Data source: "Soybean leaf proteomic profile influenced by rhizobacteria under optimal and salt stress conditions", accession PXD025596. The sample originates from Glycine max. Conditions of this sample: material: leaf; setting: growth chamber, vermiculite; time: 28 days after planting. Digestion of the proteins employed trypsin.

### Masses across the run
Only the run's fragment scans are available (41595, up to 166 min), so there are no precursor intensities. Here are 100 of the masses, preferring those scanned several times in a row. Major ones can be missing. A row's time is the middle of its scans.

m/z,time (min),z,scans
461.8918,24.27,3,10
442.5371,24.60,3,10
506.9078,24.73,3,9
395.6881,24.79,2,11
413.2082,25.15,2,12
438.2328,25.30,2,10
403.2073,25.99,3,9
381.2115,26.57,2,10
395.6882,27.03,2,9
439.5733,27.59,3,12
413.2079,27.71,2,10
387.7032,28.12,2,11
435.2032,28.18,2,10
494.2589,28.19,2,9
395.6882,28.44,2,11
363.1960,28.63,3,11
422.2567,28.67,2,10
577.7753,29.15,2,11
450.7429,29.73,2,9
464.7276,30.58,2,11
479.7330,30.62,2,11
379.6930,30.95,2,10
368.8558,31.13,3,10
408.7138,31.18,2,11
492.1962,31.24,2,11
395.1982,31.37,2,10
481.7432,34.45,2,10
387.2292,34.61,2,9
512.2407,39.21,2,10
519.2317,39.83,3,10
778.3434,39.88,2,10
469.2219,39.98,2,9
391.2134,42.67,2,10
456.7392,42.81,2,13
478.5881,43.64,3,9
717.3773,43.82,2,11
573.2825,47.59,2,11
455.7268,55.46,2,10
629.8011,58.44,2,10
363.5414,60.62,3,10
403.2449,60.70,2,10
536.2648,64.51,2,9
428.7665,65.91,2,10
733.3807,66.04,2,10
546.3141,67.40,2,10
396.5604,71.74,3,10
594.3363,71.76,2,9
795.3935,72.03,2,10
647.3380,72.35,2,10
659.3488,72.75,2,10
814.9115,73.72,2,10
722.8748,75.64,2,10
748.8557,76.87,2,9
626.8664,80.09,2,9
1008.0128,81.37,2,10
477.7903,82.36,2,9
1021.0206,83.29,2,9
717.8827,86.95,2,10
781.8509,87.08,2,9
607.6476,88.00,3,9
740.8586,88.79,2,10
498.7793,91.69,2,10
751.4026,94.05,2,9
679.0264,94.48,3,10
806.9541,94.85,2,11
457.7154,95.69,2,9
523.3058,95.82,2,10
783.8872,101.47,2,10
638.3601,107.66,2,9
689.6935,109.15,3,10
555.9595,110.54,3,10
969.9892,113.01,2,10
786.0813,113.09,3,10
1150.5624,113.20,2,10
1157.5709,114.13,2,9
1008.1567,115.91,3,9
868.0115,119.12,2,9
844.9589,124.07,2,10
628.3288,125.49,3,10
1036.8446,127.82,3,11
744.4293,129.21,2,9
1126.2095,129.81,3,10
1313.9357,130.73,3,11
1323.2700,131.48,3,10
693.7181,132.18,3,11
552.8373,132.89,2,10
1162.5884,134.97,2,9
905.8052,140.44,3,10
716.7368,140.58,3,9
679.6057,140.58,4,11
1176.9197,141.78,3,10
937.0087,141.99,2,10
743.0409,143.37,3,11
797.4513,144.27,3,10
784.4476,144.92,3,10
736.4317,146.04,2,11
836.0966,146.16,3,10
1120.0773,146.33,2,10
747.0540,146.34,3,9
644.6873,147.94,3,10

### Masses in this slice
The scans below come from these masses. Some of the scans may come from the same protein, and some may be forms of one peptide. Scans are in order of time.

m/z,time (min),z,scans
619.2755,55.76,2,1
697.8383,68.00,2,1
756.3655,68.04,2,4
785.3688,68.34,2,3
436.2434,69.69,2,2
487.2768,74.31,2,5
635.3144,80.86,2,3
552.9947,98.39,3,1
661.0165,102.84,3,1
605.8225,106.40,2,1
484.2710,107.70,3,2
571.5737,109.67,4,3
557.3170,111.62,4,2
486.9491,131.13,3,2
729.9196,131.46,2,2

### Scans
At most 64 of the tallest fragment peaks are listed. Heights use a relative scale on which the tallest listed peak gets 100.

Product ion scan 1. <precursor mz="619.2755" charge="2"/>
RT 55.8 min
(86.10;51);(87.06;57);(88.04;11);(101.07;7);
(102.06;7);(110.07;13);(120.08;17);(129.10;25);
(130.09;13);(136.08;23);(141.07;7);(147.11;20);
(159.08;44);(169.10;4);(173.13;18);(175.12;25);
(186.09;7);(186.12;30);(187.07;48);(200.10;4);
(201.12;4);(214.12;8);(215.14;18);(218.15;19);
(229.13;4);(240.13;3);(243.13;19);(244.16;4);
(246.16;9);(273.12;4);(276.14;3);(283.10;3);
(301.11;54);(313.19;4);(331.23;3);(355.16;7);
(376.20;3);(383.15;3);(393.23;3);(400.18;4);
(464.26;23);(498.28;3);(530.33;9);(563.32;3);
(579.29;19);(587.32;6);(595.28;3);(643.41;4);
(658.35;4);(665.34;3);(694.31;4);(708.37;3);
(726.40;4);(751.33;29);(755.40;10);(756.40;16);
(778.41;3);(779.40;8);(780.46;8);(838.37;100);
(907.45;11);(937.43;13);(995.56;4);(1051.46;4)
Interpretation: DANVSGDDAFAR
Confidence in the match: very strong
Protein: t-SNARE coiled-coil homology domain-containing protein (LOC100786529, I1LZ35)
Peak assignments:
838.37	y8
87.06	N immonium
301.11	b3
187.07	b2
159.08	a2
186.12	internal NV-28
751.33	y7
175.12	y1
464.26	y4
579.29	y5
120.08	F immonium
937.43	y9
88.04	a1
246.16	y2
214.12	internal NV
186.09	internal AN
273.12	a3
229.13	y2-17
400.18	b4
694.31	y6
283.10	b3-18
376.20	y3-17
393.23	y3
383.15	b4-17
Likely interfering peptide: LESQHLAQIAK, charge 2, m/z 619.35; its peaks: y1 147.11, y2 218.15, b2 243.13, y3 331.23, y5 530.33, b5 595.28, y6 643.41, b6 708.37, b7 779.40, y9 995.56

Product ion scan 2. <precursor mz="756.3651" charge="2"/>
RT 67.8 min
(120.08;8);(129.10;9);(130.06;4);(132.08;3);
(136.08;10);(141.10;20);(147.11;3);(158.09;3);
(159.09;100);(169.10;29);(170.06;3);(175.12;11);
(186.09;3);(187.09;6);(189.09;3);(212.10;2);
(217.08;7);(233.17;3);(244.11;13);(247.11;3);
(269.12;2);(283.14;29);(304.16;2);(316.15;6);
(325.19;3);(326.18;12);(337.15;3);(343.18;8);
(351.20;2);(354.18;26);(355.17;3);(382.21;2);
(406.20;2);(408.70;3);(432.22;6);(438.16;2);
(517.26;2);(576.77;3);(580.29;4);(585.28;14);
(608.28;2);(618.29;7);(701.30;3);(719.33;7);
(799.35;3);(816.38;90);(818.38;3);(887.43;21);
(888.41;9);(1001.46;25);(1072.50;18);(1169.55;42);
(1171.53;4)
Interpretation: VGWPANAPTGEQER
Confidence in the match: very strong
Protein: a variant or close relative of CBBY-like protein (LOC100786021, I1KC82)
Peak assignments:
159.09	W immonium
816.38	y7
1169.55	y11
169.10	internal PA
283.14	internal PAN
354.18	internal PANA
1001.46	y9
887.43	y8
141.10	internal PA-28
1072.50	y10
585.28	y11^2+
244.11	internal GW
175.12	y1
129.10	a2
343.18	b3
618.29	y5
719.33	y6
432.22	y3
799.35	y7-17
355.17	internal WPA
186.09	internal AN
158.09	y1-17
576.77	y11-17^2+
408.70	y7^2+
304.16	y2
608.28	b6-17

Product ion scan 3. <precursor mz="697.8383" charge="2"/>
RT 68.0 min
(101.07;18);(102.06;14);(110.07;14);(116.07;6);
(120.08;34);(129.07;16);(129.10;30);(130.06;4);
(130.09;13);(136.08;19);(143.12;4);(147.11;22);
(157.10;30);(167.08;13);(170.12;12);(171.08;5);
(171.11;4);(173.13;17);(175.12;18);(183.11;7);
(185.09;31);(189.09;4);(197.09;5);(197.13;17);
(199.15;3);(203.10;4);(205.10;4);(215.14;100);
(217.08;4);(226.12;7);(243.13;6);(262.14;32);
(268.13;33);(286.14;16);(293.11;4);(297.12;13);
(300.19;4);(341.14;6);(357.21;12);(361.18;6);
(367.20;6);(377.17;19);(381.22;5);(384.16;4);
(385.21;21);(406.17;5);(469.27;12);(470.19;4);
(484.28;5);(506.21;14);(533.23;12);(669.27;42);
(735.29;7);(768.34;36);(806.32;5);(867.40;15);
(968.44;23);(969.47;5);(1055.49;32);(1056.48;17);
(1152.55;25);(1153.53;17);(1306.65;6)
Interpretation: EIPSTVVYEDDK
Confidence in the match: very strong
Protein: HIT domain-containing protein (GLYMA_19G067800, I1N7B1)
Peak assignments:
215.14	a2
669.27	y5
768.34	y6
268.13	internal PST-18
1055.49	y9
262.14	y2
185.09	internal PS
157.10	internal PS-28
129.10	y1-18
1152.55	y10
147.11	y1
385.21	internal PSTV
136.08	Y immonium
377.17	y3
286.14	internal PST
102.06	a1
506.21	y4
167.08	internal PS-18
130.09	y1-17
243.13	b2
171.08	internal ST-18
484.28	internal PSTVV
300.19	internal TVV
293.11	internal YE
189.09	internal ST
Likely interfering peptide: SEPQDEPPEFGAASDGDADR, charge 3, m/z 697.29; its peaks: y1 175.12, b2 217.08, y3 361.18, y5 533.23, y7 735.29, y8 806.32

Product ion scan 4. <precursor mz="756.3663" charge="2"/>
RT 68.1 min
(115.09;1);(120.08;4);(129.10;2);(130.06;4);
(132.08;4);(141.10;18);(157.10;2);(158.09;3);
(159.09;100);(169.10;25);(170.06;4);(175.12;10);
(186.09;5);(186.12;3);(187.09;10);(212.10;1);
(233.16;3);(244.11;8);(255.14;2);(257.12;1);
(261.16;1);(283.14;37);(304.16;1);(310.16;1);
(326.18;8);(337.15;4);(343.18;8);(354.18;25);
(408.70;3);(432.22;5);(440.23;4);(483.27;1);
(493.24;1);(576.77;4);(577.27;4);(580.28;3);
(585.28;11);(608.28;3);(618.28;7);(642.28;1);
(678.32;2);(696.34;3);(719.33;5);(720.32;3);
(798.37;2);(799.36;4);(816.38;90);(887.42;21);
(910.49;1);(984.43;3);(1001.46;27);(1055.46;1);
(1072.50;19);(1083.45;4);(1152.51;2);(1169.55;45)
Same precursor as scan 2 and at about the same time. Shared peaks include scan 2's y6, y7, y7^2+, y8, y9, y10, y11 and y11^2+.
Interpretation: VGWPANAPTGEQER
Confidence in the match: very strong
Protein: a variant or close relative of CBBY-like protein (LOC100786021, I1KC82)
Peak assignments:
159.09	W immonium
816.38	y7
1169.55	y11
283.14	internal PAN
1001.46	y9
169.10	internal PA
354.18	internal PANA
887.42	y8
1072.50	y10
141.10	internal PA-28
585.28	y11^2+
175.12	y1
244.11	internal GW
343.18	b3
618.28	y5
432.22	y3
719.33	y6
186.09	internal AN
799.36	y7-17
577.27	y11-17^2+ 13C
576.77	y11-17^2+
440.23	b4
408.70	y7^2+
984.43	y9-17
158.09	y1-17
696.34	b7
608.28	b6-17
129.10	a2
678.32	y12^2+
157.10	b2
798.37	y7-18
257.12	internal ANA
304.16	y2

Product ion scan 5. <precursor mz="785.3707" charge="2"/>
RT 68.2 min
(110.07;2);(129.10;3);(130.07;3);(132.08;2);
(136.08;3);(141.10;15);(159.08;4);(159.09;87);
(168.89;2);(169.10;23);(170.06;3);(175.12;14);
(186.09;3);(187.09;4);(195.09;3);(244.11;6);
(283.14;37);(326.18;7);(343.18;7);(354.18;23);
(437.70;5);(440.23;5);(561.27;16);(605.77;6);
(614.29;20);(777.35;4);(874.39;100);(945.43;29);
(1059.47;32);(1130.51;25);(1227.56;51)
Interpretation: VGWPANAPTDEQER
Confidence in the match: very strong
Protein: CBBY-like protein (LOC100786021, I1KC82)
Peak assignments:
874.39	y7
159.09	W immonium
1227.56	y11
283.14	internal PAN
1059.47	y9
945.43	y8
1130.51	y10
354.18	internal PANA
169.10	internal PA
614.29	y11^2+
561.27	y4
141.10	internal PA-28
175.12	y1
343.18	b3
605.77	y11-17^2+
244.11	internal GW
437.70	y7^2+
440.23	b4
777.35	y6
186.09	internal AN
129.10	a2

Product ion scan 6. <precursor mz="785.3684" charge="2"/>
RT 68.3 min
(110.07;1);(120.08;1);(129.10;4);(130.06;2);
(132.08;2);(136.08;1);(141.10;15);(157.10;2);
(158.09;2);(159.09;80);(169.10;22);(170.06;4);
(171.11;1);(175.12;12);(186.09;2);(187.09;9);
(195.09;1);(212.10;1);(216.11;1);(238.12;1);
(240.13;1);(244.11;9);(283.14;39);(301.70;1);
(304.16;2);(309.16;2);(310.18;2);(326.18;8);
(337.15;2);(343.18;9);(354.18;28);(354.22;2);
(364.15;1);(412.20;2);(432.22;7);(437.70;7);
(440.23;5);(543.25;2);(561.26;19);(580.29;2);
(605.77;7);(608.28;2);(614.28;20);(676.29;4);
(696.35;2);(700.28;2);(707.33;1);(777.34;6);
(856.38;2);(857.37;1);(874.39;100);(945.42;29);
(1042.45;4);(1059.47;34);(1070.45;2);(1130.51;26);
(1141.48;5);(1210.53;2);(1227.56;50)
The same precursor as scan 5 and at about the same time. Shared peaks include scan 5's y6, y7, y7^2+, y8, y9, y10, y11 and y11^2+.
Interpretation: VGWPANAPTDEQER
Confidence in the match: very strong
Protein: CBBY-like protein (LOC100786021, I1KC82)
Peak assignments:
874.39	y7
159.09	W immonium
1227.56	y11
283.14	internal PAN
1059.47	y9
945.42	y8
354.18	internal PANA
1130.51	y10
169.10	internal PA
614.28	y11^2+
561.26	y4
141.10	internal PA-28
175.12	y1
343.18	b3
244.11	internal GW
437.70	y7^2+
432.22	y3
605.77	y11-17^2+
777.34	y6
440.23	b4
129.10	a2
676.29	y5
1042.45	y9-17
608.28	b6-17
304.16	y2
412.20	internal GWPA
186.09	internal AN
158.09	y1-17
856.38	y7-18
157.10	b2
1210.53	y11-17
700.28	internal PTDEQE
696.35	b7
543.25	y4-18
707.33	y12^2+
857.37	y7-17
216.11	internal GW-28

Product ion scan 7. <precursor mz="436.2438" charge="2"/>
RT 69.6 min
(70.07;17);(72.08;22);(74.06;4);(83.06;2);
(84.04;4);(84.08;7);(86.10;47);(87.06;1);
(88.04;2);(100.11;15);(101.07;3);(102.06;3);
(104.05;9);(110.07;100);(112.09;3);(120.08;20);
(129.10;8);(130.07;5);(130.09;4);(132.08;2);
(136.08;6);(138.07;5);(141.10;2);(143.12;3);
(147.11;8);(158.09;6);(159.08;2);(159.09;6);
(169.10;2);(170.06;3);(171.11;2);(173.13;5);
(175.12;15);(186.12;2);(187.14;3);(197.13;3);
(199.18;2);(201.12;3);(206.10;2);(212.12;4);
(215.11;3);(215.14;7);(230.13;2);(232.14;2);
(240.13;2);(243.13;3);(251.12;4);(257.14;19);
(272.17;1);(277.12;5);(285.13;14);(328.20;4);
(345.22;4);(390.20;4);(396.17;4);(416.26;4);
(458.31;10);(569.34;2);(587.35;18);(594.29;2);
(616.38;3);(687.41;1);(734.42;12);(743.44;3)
Interpretation: HFEILGR
Confidence in the match: very strong
Protein: HIT domain-containing protein (GLYMA_19G067800, I1N7B1)
Peak assignments:
110.07	H immonium
86.10	L/I immonium
120.08	F immonium
257.14	a2
587.35	y5
175.12	y1
285.13	b2
734.42	y6
458.31	y4
215.14	internal EI-28
158.09	y1-17
277.12	internal FE
84.04	E-18 immonium
328.20	y3-17
396.17	b3-18
345.22	y3
390.20	internal FEI
215.11	y2-17
243.13	internal EI
102.06	E immonium
143.12	internal LG-28
112.09	R-17 immonium
232.14	y2
569.34	y5-18
171.11	internal LG

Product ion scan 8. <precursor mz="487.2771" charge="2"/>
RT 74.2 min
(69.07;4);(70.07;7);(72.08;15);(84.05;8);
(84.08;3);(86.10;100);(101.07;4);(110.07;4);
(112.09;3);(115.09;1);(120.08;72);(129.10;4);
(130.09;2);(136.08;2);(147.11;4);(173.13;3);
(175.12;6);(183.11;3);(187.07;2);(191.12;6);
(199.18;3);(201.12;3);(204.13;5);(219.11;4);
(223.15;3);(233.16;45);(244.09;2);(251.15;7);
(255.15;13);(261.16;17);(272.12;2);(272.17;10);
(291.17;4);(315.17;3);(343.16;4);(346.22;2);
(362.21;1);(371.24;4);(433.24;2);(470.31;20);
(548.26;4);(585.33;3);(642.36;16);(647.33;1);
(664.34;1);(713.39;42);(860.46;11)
Interpretation: IFAGDVVPR
Confidence in the match: very strong
Protein: CBBY-like protein (LOC100786021, I1KC82)
Peak assignments:
86.10	L/I immonium
120.08	F immonium
233.16	a2
713.39	y7
470.31	y4
261.16	b2
642.36	y6
72.08	V immonium
255.15	y2-17
860.46	y8
272.17	y2
70.07	P immonium
191.12	internal FA-28
175.12	y1
343.16	internal AGDV
371.24	y3
219.11	internal FA
112.09	R-17 immonium
585.33	y5
244.09	internal AGD
272.12	internal GDV

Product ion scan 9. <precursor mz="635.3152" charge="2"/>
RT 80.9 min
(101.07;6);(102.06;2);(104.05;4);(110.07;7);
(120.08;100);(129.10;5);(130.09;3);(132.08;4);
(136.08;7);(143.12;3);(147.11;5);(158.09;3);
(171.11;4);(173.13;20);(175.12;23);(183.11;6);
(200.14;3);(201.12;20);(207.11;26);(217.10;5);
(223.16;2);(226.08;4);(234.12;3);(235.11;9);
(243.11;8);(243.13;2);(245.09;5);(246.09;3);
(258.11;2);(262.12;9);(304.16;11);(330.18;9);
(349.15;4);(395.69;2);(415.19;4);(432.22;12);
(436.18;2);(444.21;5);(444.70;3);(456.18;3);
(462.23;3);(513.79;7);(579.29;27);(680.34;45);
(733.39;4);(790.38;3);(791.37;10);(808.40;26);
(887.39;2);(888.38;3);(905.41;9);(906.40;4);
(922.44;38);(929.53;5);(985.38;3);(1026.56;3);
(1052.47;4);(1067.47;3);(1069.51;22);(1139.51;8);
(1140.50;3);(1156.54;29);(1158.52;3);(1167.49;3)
Interpretation: ISFNQTFQER
Confidence in the match: very strong
Protein: CBBY-like protein (LOC100786021, I1KC82)
Peak assignments:
120.08	F immonium
680.34	y5
922.44	y7
1156.54	y9
579.29	y4
808.40	y6
207.11	internal SF-28
175.12	y1
1069.51	y8
173.13	a2
201.12	b2
432.22	y3
304.16	y2
791.37	y6-17
235.11	internal SF
330.18	b3-18
905.41	y7-17
262.12	internal FN
1139.51	y9-17
243.11	internal NQ
183.11	b2-18
101.07	Q immonium
217.10	internal SF-18
415.19	y3-17
1052.47	y8-17
349.15	internal SFN
158.09	y1-17
462.23	b4
234.12	internal FN-28
790.38	y6-18
258.11	internal QE
102.06	E immonium
395.69	y6-18^2+

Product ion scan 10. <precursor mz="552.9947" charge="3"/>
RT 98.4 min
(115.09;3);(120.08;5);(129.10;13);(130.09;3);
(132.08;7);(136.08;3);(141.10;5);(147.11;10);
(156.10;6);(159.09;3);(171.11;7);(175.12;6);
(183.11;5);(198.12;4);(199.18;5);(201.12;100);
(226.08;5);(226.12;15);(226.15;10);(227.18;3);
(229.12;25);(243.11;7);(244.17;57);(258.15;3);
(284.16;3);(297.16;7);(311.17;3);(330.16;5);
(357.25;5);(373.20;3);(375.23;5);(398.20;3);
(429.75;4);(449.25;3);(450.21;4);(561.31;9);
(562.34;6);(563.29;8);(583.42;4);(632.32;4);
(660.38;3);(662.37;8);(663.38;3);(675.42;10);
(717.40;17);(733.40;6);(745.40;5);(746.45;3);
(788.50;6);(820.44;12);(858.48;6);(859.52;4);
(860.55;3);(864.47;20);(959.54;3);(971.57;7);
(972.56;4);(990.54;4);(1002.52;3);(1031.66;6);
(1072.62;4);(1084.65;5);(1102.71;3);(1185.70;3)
Interpretation: DITPQAPTHILIIPK
Confidence in the match: very strong
Protein: HIT domain-containing protein (GLYMA_19G067800, I1N7B1)
Peak assignments:
201.12	a2
244.17	y2
229.12	b2
226.12	internal PQ
129.10	y1-18
226.15	y2-18
675.42	internal PTHILI
147.11	y1
297.16	internal PQA
562.34	internal PTHIL
1031.66	y9
199.18	internal IL-28
357.25	y3
330.16	b3
583.42	y5
632.32	internal PQAPTH
198.12	internal PQ-28
449.25	internal PTHI
227.18	internal IL
130.09	y1-17
398.20	internal TPQA
Likely interfering peptide: NQFGVWSIR, charge 2, m/z 553.79; its peaks: y1 175.12, b2 243.11, y3 375.23, y4 561.31, y5 660.38, y6 717.40, y7 864.47

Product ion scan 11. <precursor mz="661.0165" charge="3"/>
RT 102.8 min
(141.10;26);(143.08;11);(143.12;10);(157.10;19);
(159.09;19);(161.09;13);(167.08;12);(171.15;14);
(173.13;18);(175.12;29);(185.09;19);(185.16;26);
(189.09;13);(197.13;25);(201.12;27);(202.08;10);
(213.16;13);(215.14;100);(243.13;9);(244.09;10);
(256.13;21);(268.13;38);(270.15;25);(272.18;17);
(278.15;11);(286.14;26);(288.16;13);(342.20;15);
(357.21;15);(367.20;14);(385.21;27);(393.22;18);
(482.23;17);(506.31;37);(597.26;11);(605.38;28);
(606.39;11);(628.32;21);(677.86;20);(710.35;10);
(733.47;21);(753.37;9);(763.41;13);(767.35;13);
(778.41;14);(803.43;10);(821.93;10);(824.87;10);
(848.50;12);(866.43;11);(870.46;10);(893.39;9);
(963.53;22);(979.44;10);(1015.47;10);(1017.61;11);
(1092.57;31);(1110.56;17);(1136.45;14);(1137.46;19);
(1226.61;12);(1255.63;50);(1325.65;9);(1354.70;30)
Compared with scan 3, the neutral mass is about 586.37 Da heavier. Recurring here: scan 3's b2. Shifted by that mass: scan 3's y1 to 733.47 (y6 here), y2 to 848.50 (y7 here), y3 to 963.53 (y8 here), y4 to 1092.57 (y9 here), y5 to 1255.63 (y10 here).
Interpretation: EIPSTVVYEDDKVLAFR
Confidence in the match: very strong
Protein: HIT domain-containing protein (GLYMA_19G067800, I1N7B1)
Peak assignments:
215.14	a2
1255.63	y10
268.13	internal PST-18
506.31	y4
1092.57	y9
1354.70	y11
175.12	y1
605.38	y5
385.21	internal PSTV
286.14	internal PST
270.15	internal STV-18
963.53	y8
628.32	y10^2+
733.47	y6
677.86	y11^2+
393.22	y3
288.16	internal STV
848.50	y7
243.13	b2

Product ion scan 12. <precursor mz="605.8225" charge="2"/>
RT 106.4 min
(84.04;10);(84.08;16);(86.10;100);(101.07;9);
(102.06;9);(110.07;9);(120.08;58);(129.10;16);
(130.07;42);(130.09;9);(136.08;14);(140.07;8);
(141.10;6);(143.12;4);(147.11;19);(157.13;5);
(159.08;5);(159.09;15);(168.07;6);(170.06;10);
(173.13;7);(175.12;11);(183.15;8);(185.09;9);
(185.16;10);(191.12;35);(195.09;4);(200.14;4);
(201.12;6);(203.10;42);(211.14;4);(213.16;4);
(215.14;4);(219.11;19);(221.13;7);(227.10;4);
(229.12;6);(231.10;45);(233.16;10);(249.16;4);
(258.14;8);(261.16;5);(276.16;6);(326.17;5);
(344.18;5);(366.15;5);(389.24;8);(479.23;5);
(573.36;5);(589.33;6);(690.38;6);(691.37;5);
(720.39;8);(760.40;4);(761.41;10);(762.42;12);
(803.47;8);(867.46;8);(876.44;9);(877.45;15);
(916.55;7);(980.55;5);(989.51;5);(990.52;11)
Interpretation: TELFM[Oxidation]ALIEK
Confidence in the match: very strong
Protein: CBBY-like protein (LOC100786021, I1KC82)
Peak assignments:
86.10	L/I immonium
120.08	F immonium
231.10	b2
203.10	a2
147.11	y1
84.08	K-17 immonium
129.10	y1-18
84.04	E-18 immonium
233.16	internal LF-28
130.09	y1-17
102.06	E immonium
867.46	y7
389.24	y3
258.14	y2-18
720.39	y6
803.47	y7-64
916.55	y8-64
276.16	y2
344.18	b3
479.23	internal LFM[Oxidation]A
980.55	y8
573.36	y5
366.15	internal FM[Oxidation]A
326.17	b3-18
261.16	internal LF

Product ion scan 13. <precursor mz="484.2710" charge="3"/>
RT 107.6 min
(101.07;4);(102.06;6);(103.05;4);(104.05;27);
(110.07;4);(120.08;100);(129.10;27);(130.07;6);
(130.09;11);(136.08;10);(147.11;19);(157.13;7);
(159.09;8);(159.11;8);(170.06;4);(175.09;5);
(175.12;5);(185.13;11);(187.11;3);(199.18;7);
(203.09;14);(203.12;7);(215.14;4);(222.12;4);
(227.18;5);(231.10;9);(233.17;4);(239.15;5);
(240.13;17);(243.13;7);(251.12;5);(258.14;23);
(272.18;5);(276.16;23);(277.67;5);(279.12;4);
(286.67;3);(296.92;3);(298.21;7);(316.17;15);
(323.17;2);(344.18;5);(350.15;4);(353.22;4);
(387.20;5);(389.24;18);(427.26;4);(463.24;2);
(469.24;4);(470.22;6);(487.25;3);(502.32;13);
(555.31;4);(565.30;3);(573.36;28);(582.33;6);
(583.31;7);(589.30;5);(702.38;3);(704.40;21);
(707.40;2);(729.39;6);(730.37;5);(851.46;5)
Compared with scan 12, this peptide measures about 240.16 Da heavier. The peaks in common include that scan's y1, y2, y3 and y5.
Interpretation: QKTELFMALIEK
Confidence in the match: very strong
Protein: CBBY-like protein (LOC100786021, I1KC82)
Peak assignments:
120.08	b2-18^2+
573.36	y5
129.10	y1-18
104.05	M immonium
258.14	y2-18
276.16	y2
704.40	y6
147.11	y1
389.24	y3
240.13	b2-17
316.17	internal MAL
203.09	internal MA
502.32	y4
130.09	y1-17
185.13	internal AL
231.10	internal TE
583.31	b5-17
243.13	internal EL
298.21	internal ALI
199.18	internal LI-28
157.13	internal AL-28
582.33	b5-18
729.39	b6-18
470.22	b4-17
102.06	E immonium
344.18	internal TEL
239.15	b2-18
227.18	internal LI
251.12	internal FM-28
175.09	internal MA-28
730.37	b6-17
350.15	internal FMA
215.14	internal EL-28
279.12	internal FM
101.07	a1
469.24	b4-18
427.26	internal ALIE
487.25	b4

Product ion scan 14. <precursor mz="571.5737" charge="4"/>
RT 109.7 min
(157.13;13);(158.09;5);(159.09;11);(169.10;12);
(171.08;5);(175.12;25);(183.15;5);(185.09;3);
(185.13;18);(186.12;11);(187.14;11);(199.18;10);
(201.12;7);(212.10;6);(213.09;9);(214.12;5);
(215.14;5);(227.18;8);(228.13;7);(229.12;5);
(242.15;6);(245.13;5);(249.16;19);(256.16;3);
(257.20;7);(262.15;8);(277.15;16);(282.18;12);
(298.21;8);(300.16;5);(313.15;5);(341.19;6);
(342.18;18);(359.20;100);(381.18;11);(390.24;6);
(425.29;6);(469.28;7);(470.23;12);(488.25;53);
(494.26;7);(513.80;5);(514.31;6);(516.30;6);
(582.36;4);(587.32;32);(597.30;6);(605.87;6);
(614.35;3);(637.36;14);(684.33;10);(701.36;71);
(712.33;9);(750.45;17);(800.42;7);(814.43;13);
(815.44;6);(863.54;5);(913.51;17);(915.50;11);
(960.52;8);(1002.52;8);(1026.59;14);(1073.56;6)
Interpretation: KKPDPAIYLLAASTLNVEPSR
Confidence in the match: very strong
Protein: a variant or close relative of CBBY-like protein (LOC100786021, I1KC82)
Peak assignments:
359.20	y3
701.36	y6
488.25	y4
587.32	y5
175.12	y1
249.16	internal IY-28
342.18	y3-17
185.13	internal AI
750.45	b7
913.51	b8
277.15	internal IY
1026.59	b9
637.36	b6
157.13	internal AI-28
814.43	y7
282.18	internal PAI
169.10	internal PA
470.23	y4-18
186.12	internal NV-28
381.18	internal PDPA
187.14	internal TL-28
199.18	internal LL-28
684.33	y6-17
213.09	internal PD
1002.52	y9
262.15	y2
298.21	internal LLA
227.18	internal LL
228.13	internal LN
257.20	b2
469.28	b4
201.12	internal VE-28
494.26	internal PDPAI
1073.56	y10
390.24	internal IYL
815.44	y15-17^2+
605.87	b11^2+
341.19	y3-18
514.31	b9^2+ 13C
513.80	b9^2+
245.13	y2-17
158.09	y1-17
215.14	internal TL
229.12	internal VE
214.12	internal NV
185.09	internal PS
256.16	internal LAA

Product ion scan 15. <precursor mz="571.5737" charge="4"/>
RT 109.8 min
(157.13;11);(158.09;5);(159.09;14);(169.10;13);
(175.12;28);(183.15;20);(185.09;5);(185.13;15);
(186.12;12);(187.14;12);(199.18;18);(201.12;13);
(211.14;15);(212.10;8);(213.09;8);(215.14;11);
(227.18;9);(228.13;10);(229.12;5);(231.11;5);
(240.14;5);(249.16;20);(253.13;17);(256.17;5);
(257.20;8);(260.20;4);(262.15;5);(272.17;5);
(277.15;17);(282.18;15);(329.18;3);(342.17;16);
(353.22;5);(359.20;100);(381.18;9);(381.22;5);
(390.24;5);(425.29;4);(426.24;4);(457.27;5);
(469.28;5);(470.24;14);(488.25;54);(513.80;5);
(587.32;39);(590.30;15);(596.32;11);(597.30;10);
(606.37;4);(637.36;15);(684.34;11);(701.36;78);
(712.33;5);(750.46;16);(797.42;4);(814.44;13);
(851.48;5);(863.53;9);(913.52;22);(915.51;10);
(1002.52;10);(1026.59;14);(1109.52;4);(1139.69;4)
Same precursor as scan 14 and at about the same time. The peaks in common include scan 14's y1, y2, y3, y4, y5, y6, y7 and y9.
Interpretation: KKPDPAIYLLAASTLNVEPSR
Confidence in the match: very strong
Protein: a variant or close relative of CBBY-like protein (LOC100786021, I1KC82)
Peak assignments:
359.20	y3
701.36	y6
488.25	y4
587.32	y5
175.12	y1
913.52	b8
249.16	internal IY-28
199.18	internal LL-28
277.15	internal IY
342.17	y3-17
750.46	b7
282.18	internal PAI
185.13	internal AI
637.36	b6
470.24	y4-18
1026.59	b9
169.10	internal PA
201.12	internal VE-28
814.44	y7
187.14	internal TL-28
157.13	internal AI-28
215.14	internal TL
684.34	y6-17
228.13	internal LN
1002.52	y9
381.18	internal PDPA
227.18	internal LL
257.20	b2
213.09	internal PD
469.28	b4
256.17	internal LAA
262.15	y2
390.24	internal IYL
158.09	y1-17
185.09	internal PS
229.12	internal VE
513.80	b9^2+
457.27	b8^2+
1139.69	b10
797.42	y7-17
329.18	internal TLN

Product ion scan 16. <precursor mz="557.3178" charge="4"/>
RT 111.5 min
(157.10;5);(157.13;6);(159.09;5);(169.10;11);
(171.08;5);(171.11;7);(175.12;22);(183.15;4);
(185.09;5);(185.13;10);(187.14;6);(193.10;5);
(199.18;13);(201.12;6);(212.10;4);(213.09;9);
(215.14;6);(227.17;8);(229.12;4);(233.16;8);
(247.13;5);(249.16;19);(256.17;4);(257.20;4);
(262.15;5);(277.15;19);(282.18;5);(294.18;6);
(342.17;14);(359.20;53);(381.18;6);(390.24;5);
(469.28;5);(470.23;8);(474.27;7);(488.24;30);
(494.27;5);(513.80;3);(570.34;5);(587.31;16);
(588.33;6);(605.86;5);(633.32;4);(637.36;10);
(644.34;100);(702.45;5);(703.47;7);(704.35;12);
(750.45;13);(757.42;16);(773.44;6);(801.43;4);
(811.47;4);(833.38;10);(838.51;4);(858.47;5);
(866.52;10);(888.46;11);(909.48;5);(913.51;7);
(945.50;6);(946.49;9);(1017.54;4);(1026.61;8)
Interpretation: KKPDPAIYLLAASTLGVEPSR
Confidence in the match: very strong
Protein: CBBY-like protein (LOC100786021, I1KC82)
Peak assignments:
644.34	y6
359.20	y3
488.24	y4
175.12	y1
277.15	internal IY
249.16	internal IY-28
587.31	y5
757.42	y7
342.17	y3-17
750.45	b7
199.18	internal LL-28
169.10	internal PA
637.36	b6
185.13	internal AI
213.09	internal PD
1026.61	b9
227.17	internal LL
470.23	y4-18
171.11	internal LG
913.51	b8
157.13	internal AI-28
215.14	internal TL
201.12	internal VE-28
187.14	internal TL-28
945.50	y9
381.18	internal PDPA
157.10	b4^3+
185.09	internal PS
858.47	y8
469.28	b4
282.18	internal PAI
390.24	internal IYL
570.34	b10^2+
262.15	y2
605.86	b11^2+
811.47	b16-18^2+
256.17	internal LAA
229.12	internal VE
257.20	b2
513.80	b9^2+

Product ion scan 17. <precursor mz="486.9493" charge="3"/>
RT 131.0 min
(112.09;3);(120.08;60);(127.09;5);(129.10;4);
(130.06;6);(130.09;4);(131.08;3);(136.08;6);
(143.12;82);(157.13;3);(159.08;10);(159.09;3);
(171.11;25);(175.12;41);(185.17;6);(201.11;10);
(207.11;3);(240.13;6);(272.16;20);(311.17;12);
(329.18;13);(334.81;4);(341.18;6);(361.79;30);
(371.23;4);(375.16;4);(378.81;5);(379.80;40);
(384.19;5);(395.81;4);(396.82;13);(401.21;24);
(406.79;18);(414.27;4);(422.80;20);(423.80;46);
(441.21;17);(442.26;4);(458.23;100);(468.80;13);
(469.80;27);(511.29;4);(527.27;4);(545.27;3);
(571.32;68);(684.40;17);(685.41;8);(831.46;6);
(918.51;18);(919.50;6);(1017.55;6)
Interpretation: AVSAIVSFLLGPER
Confidence in the match: very strong
Protein: CBBY-like protein (LOC100786021, I1KC82)
Peak assignments:
458.23	y4
143.12	a2
571.32	y5
120.08	F immonium
175.12	y1
171.11	b2
401.21	y3
272.16	internal SAI
918.51	y8
684.40	y6
441.21	y4-17
329.18	b4
311.17	b4-18
201.11	y3^2+
159.08	internal SA
831.46	y7
240.13	b3-18
1017.55	y9
384.19	y3-17
414.27	a5
442.26	b5
371.23	internal VSAI
112.09	R-17 immonium
131.08	internal SA-28

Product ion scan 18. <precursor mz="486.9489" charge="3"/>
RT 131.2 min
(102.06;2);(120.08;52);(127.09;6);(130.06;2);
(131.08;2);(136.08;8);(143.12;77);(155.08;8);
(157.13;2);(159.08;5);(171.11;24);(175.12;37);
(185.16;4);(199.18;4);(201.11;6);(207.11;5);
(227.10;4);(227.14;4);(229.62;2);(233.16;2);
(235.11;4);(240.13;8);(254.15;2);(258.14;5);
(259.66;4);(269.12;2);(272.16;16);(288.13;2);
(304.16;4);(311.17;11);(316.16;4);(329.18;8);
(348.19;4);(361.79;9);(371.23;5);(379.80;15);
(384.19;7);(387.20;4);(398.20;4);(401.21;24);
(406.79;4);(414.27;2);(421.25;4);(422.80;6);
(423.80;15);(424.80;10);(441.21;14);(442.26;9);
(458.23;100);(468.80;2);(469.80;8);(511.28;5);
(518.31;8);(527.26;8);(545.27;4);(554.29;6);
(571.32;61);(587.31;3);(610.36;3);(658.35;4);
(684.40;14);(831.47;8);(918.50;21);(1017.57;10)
The same precursor as scan 17 and at about the same time. Recurring here: that scan's y3, y3^2+, y4, y5, y6, y7, y8 and y9.
Interpretation: AVSAIVSFLLGPER
Confidence in the match: very strong
Protein: CBBY-like protein (LOC100786021, I1KC82)
Peak assignments:
458.23	y4
143.12	a2
571.32	y5
120.08	F immonium
175.12	y1
401.21	y3
171.11	b2
918.50	y8
272.16	internal SAI
441.21	y4-17
684.40	y6
311.17	b4-18
1017.57	y9
442.26	b5
155.08	internal GP
329.18	b4
240.13	b3-18
831.47	y7
384.19	y3-17
127.09	internal GP-28
201.11	y3^2+
554.29	y5-17
258.14	b3
371.23	internal VSAI
159.08	internal SA
207.11	internal SF-28
235.11	internal SF
348.19	internal SFL
227.10	internal PE
304.16	y2
610.36	b7-18
102.06	E immonium
414.27	a5
131.08	internal SA-28
254.15	internal SAI-18
229.62	y4^2+

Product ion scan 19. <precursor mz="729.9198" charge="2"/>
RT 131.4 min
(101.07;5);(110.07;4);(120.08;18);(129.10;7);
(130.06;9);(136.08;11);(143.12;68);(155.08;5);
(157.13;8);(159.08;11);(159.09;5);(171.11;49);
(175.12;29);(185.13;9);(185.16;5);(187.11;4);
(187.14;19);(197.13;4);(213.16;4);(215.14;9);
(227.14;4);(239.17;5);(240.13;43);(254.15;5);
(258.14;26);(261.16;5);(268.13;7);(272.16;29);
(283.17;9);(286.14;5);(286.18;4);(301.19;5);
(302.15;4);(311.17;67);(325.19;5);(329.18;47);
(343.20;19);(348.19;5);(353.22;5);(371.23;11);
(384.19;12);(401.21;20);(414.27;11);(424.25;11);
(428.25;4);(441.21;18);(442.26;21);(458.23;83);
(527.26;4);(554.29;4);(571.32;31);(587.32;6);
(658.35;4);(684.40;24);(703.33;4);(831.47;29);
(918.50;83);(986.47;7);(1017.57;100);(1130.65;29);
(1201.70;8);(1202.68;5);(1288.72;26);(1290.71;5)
The same neutral mass as scan 18, in a different charge state and at about the same time. Shared peaks include scan 18's y1, y3, y4, y5, y6, y7, y8 and y9.
Interpretation: AVSAIVSFLLGPER
Confidence in the match: very strong
Protein: CBBY-like protein (LOC100786021, I1KC82)
Peak assignments:
1017.57	y9
918.50	y8
458.23	y4
143.12	a2
311.17	b4-18
171.11	b2
329.18	b4
240.13	b3-18
571.32	y5
831.47	y7
1130.65	y10
272.16	internal SAI
175.12	y1
258.14	b3
1288.72	y12
684.40	y6
442.26	b5
401.21	y3
120.08	F immonium
441.21	y4-17
384.19	y3-17
414.27	a5
159.08	internal SA
371.23	internal VSAI
424.25	b5-18
185.13	internal AI
1201.70	y11
157.13	internal AI-28
155.08	internal GP
301.19	a4
348.19	internal SFL
185.16	internal IV-28
254.15	internal SAI-18
261.16	internal FL
554.29	y5-17
187.11	internal VS
213.16	internal IV

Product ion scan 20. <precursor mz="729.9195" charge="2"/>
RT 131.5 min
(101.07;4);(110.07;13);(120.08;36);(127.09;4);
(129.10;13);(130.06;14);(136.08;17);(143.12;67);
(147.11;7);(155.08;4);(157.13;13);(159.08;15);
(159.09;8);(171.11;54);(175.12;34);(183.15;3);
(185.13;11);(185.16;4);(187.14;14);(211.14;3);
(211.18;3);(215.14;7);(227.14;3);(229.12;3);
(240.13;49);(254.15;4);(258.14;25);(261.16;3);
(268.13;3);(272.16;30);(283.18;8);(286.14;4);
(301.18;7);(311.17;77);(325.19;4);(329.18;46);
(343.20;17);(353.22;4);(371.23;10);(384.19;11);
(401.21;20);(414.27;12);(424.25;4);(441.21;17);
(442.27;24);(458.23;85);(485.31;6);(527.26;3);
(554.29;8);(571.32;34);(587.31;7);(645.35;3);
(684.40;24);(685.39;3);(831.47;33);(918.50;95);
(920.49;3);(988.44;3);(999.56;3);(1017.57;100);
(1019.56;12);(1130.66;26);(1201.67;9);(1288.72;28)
The same neutral mass as scan 18, at another charge and at about the same time. Shared peaks include scan 18's y1, y3, y4, y5, y6, y7, y8 and y9.
Interpretation: AVSAIVSFLLGPER
Confidence in the match: very strong
Protein: CBBY-like protein (LOC100786021, I1KC82)
Peak assignments:
1017.57	y9
918.50	y8
458.23	y4
311.17	b4-18
143.12	a2
171.11	b2
240.13	b3-18
329.18	b4
120.08	F immonium
571.32	y5
175.12	y1
831.47	y7
272.16	internal SAI
1288.72	y12
1130.66	y10
258.14	b3
684.40	y6
442.27	b5
401.21	y3
441.21	y4-17
159.08	internal SA
157.13	internal AI-28
414.27	a5
185.13	internal AI
384.19	y3-17
371.23	internal VSAI
554.29	y5-17
301.18	a4
155.08	internal GP
254.15	internal SAI-18
127.09	internal GP-28
424.25	b5-18
685.39	y13-18^2+
999.56	y9-18

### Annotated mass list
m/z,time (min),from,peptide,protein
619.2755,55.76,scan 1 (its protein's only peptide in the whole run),DANVSGDDAFAR,t-SNARE coiled-coil homology domain-containing protein (I1LZ35) (rests on one peptide)
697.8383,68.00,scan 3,EIPSTVVYEDDK,HIT domain-containing protein (I1N7B1)
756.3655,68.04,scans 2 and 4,VGWPANAPTGEQER,a variant or close relative of CBBY-like protein (I1KC82)
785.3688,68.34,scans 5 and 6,VGWPANAPTDEQER,CBBY-like protein (I1KC82)
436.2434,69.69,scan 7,HFEILGR,HIT domain-containing protein (I1N7B1)
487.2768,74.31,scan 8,IFAGDVVPR,CBBY-like protein (I1KC82)
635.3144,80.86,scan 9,ISFNQTFQER,CBBY-like protein (I1KC82)
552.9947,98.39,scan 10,DITPQAPTHILIIPK,HIT domain-containing protein (I1N7B1)
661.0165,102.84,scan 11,EIPSTVVYEDDKVLAFR,HIT domain-containing protein (I1N7B1)
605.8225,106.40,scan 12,TELFM[Oxidation]ALIEK,CBBY-like protein (I1KC82)
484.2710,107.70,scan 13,QKTELFMALIEK,CBBY-like protein (I1KC82)
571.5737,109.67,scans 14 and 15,KKPDPAIYLLAASTLNVEPSR,a variant or close relative of CBBY-like protein (I1KC82)
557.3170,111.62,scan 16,KKPDPAIYLLAASTLGVEPSR,CBBY-like protein (I1KC82)
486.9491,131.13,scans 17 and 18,AVSAIVSFLLGPER,CBBY-like protein (I1KC82)
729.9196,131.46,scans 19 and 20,AVSAIVSFLLGPER,CBBY-like protein (I1KC82)

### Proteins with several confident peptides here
- Scans 2, 4, 5, 6, 8, 9, 12, 13, 14, 15, 16, 17, 18, 19 and 20: 9 peptides of CBBY-like protein (LOC100786021, I1KC82) or of its close relatives.
- Scans 3, 7, 10 and 11: 4 peptides of HIT domain-containing protein (GLYMA_19G067800, I1N7B1). These scans cover residues 57-88 and 103-109 of its 159 residues.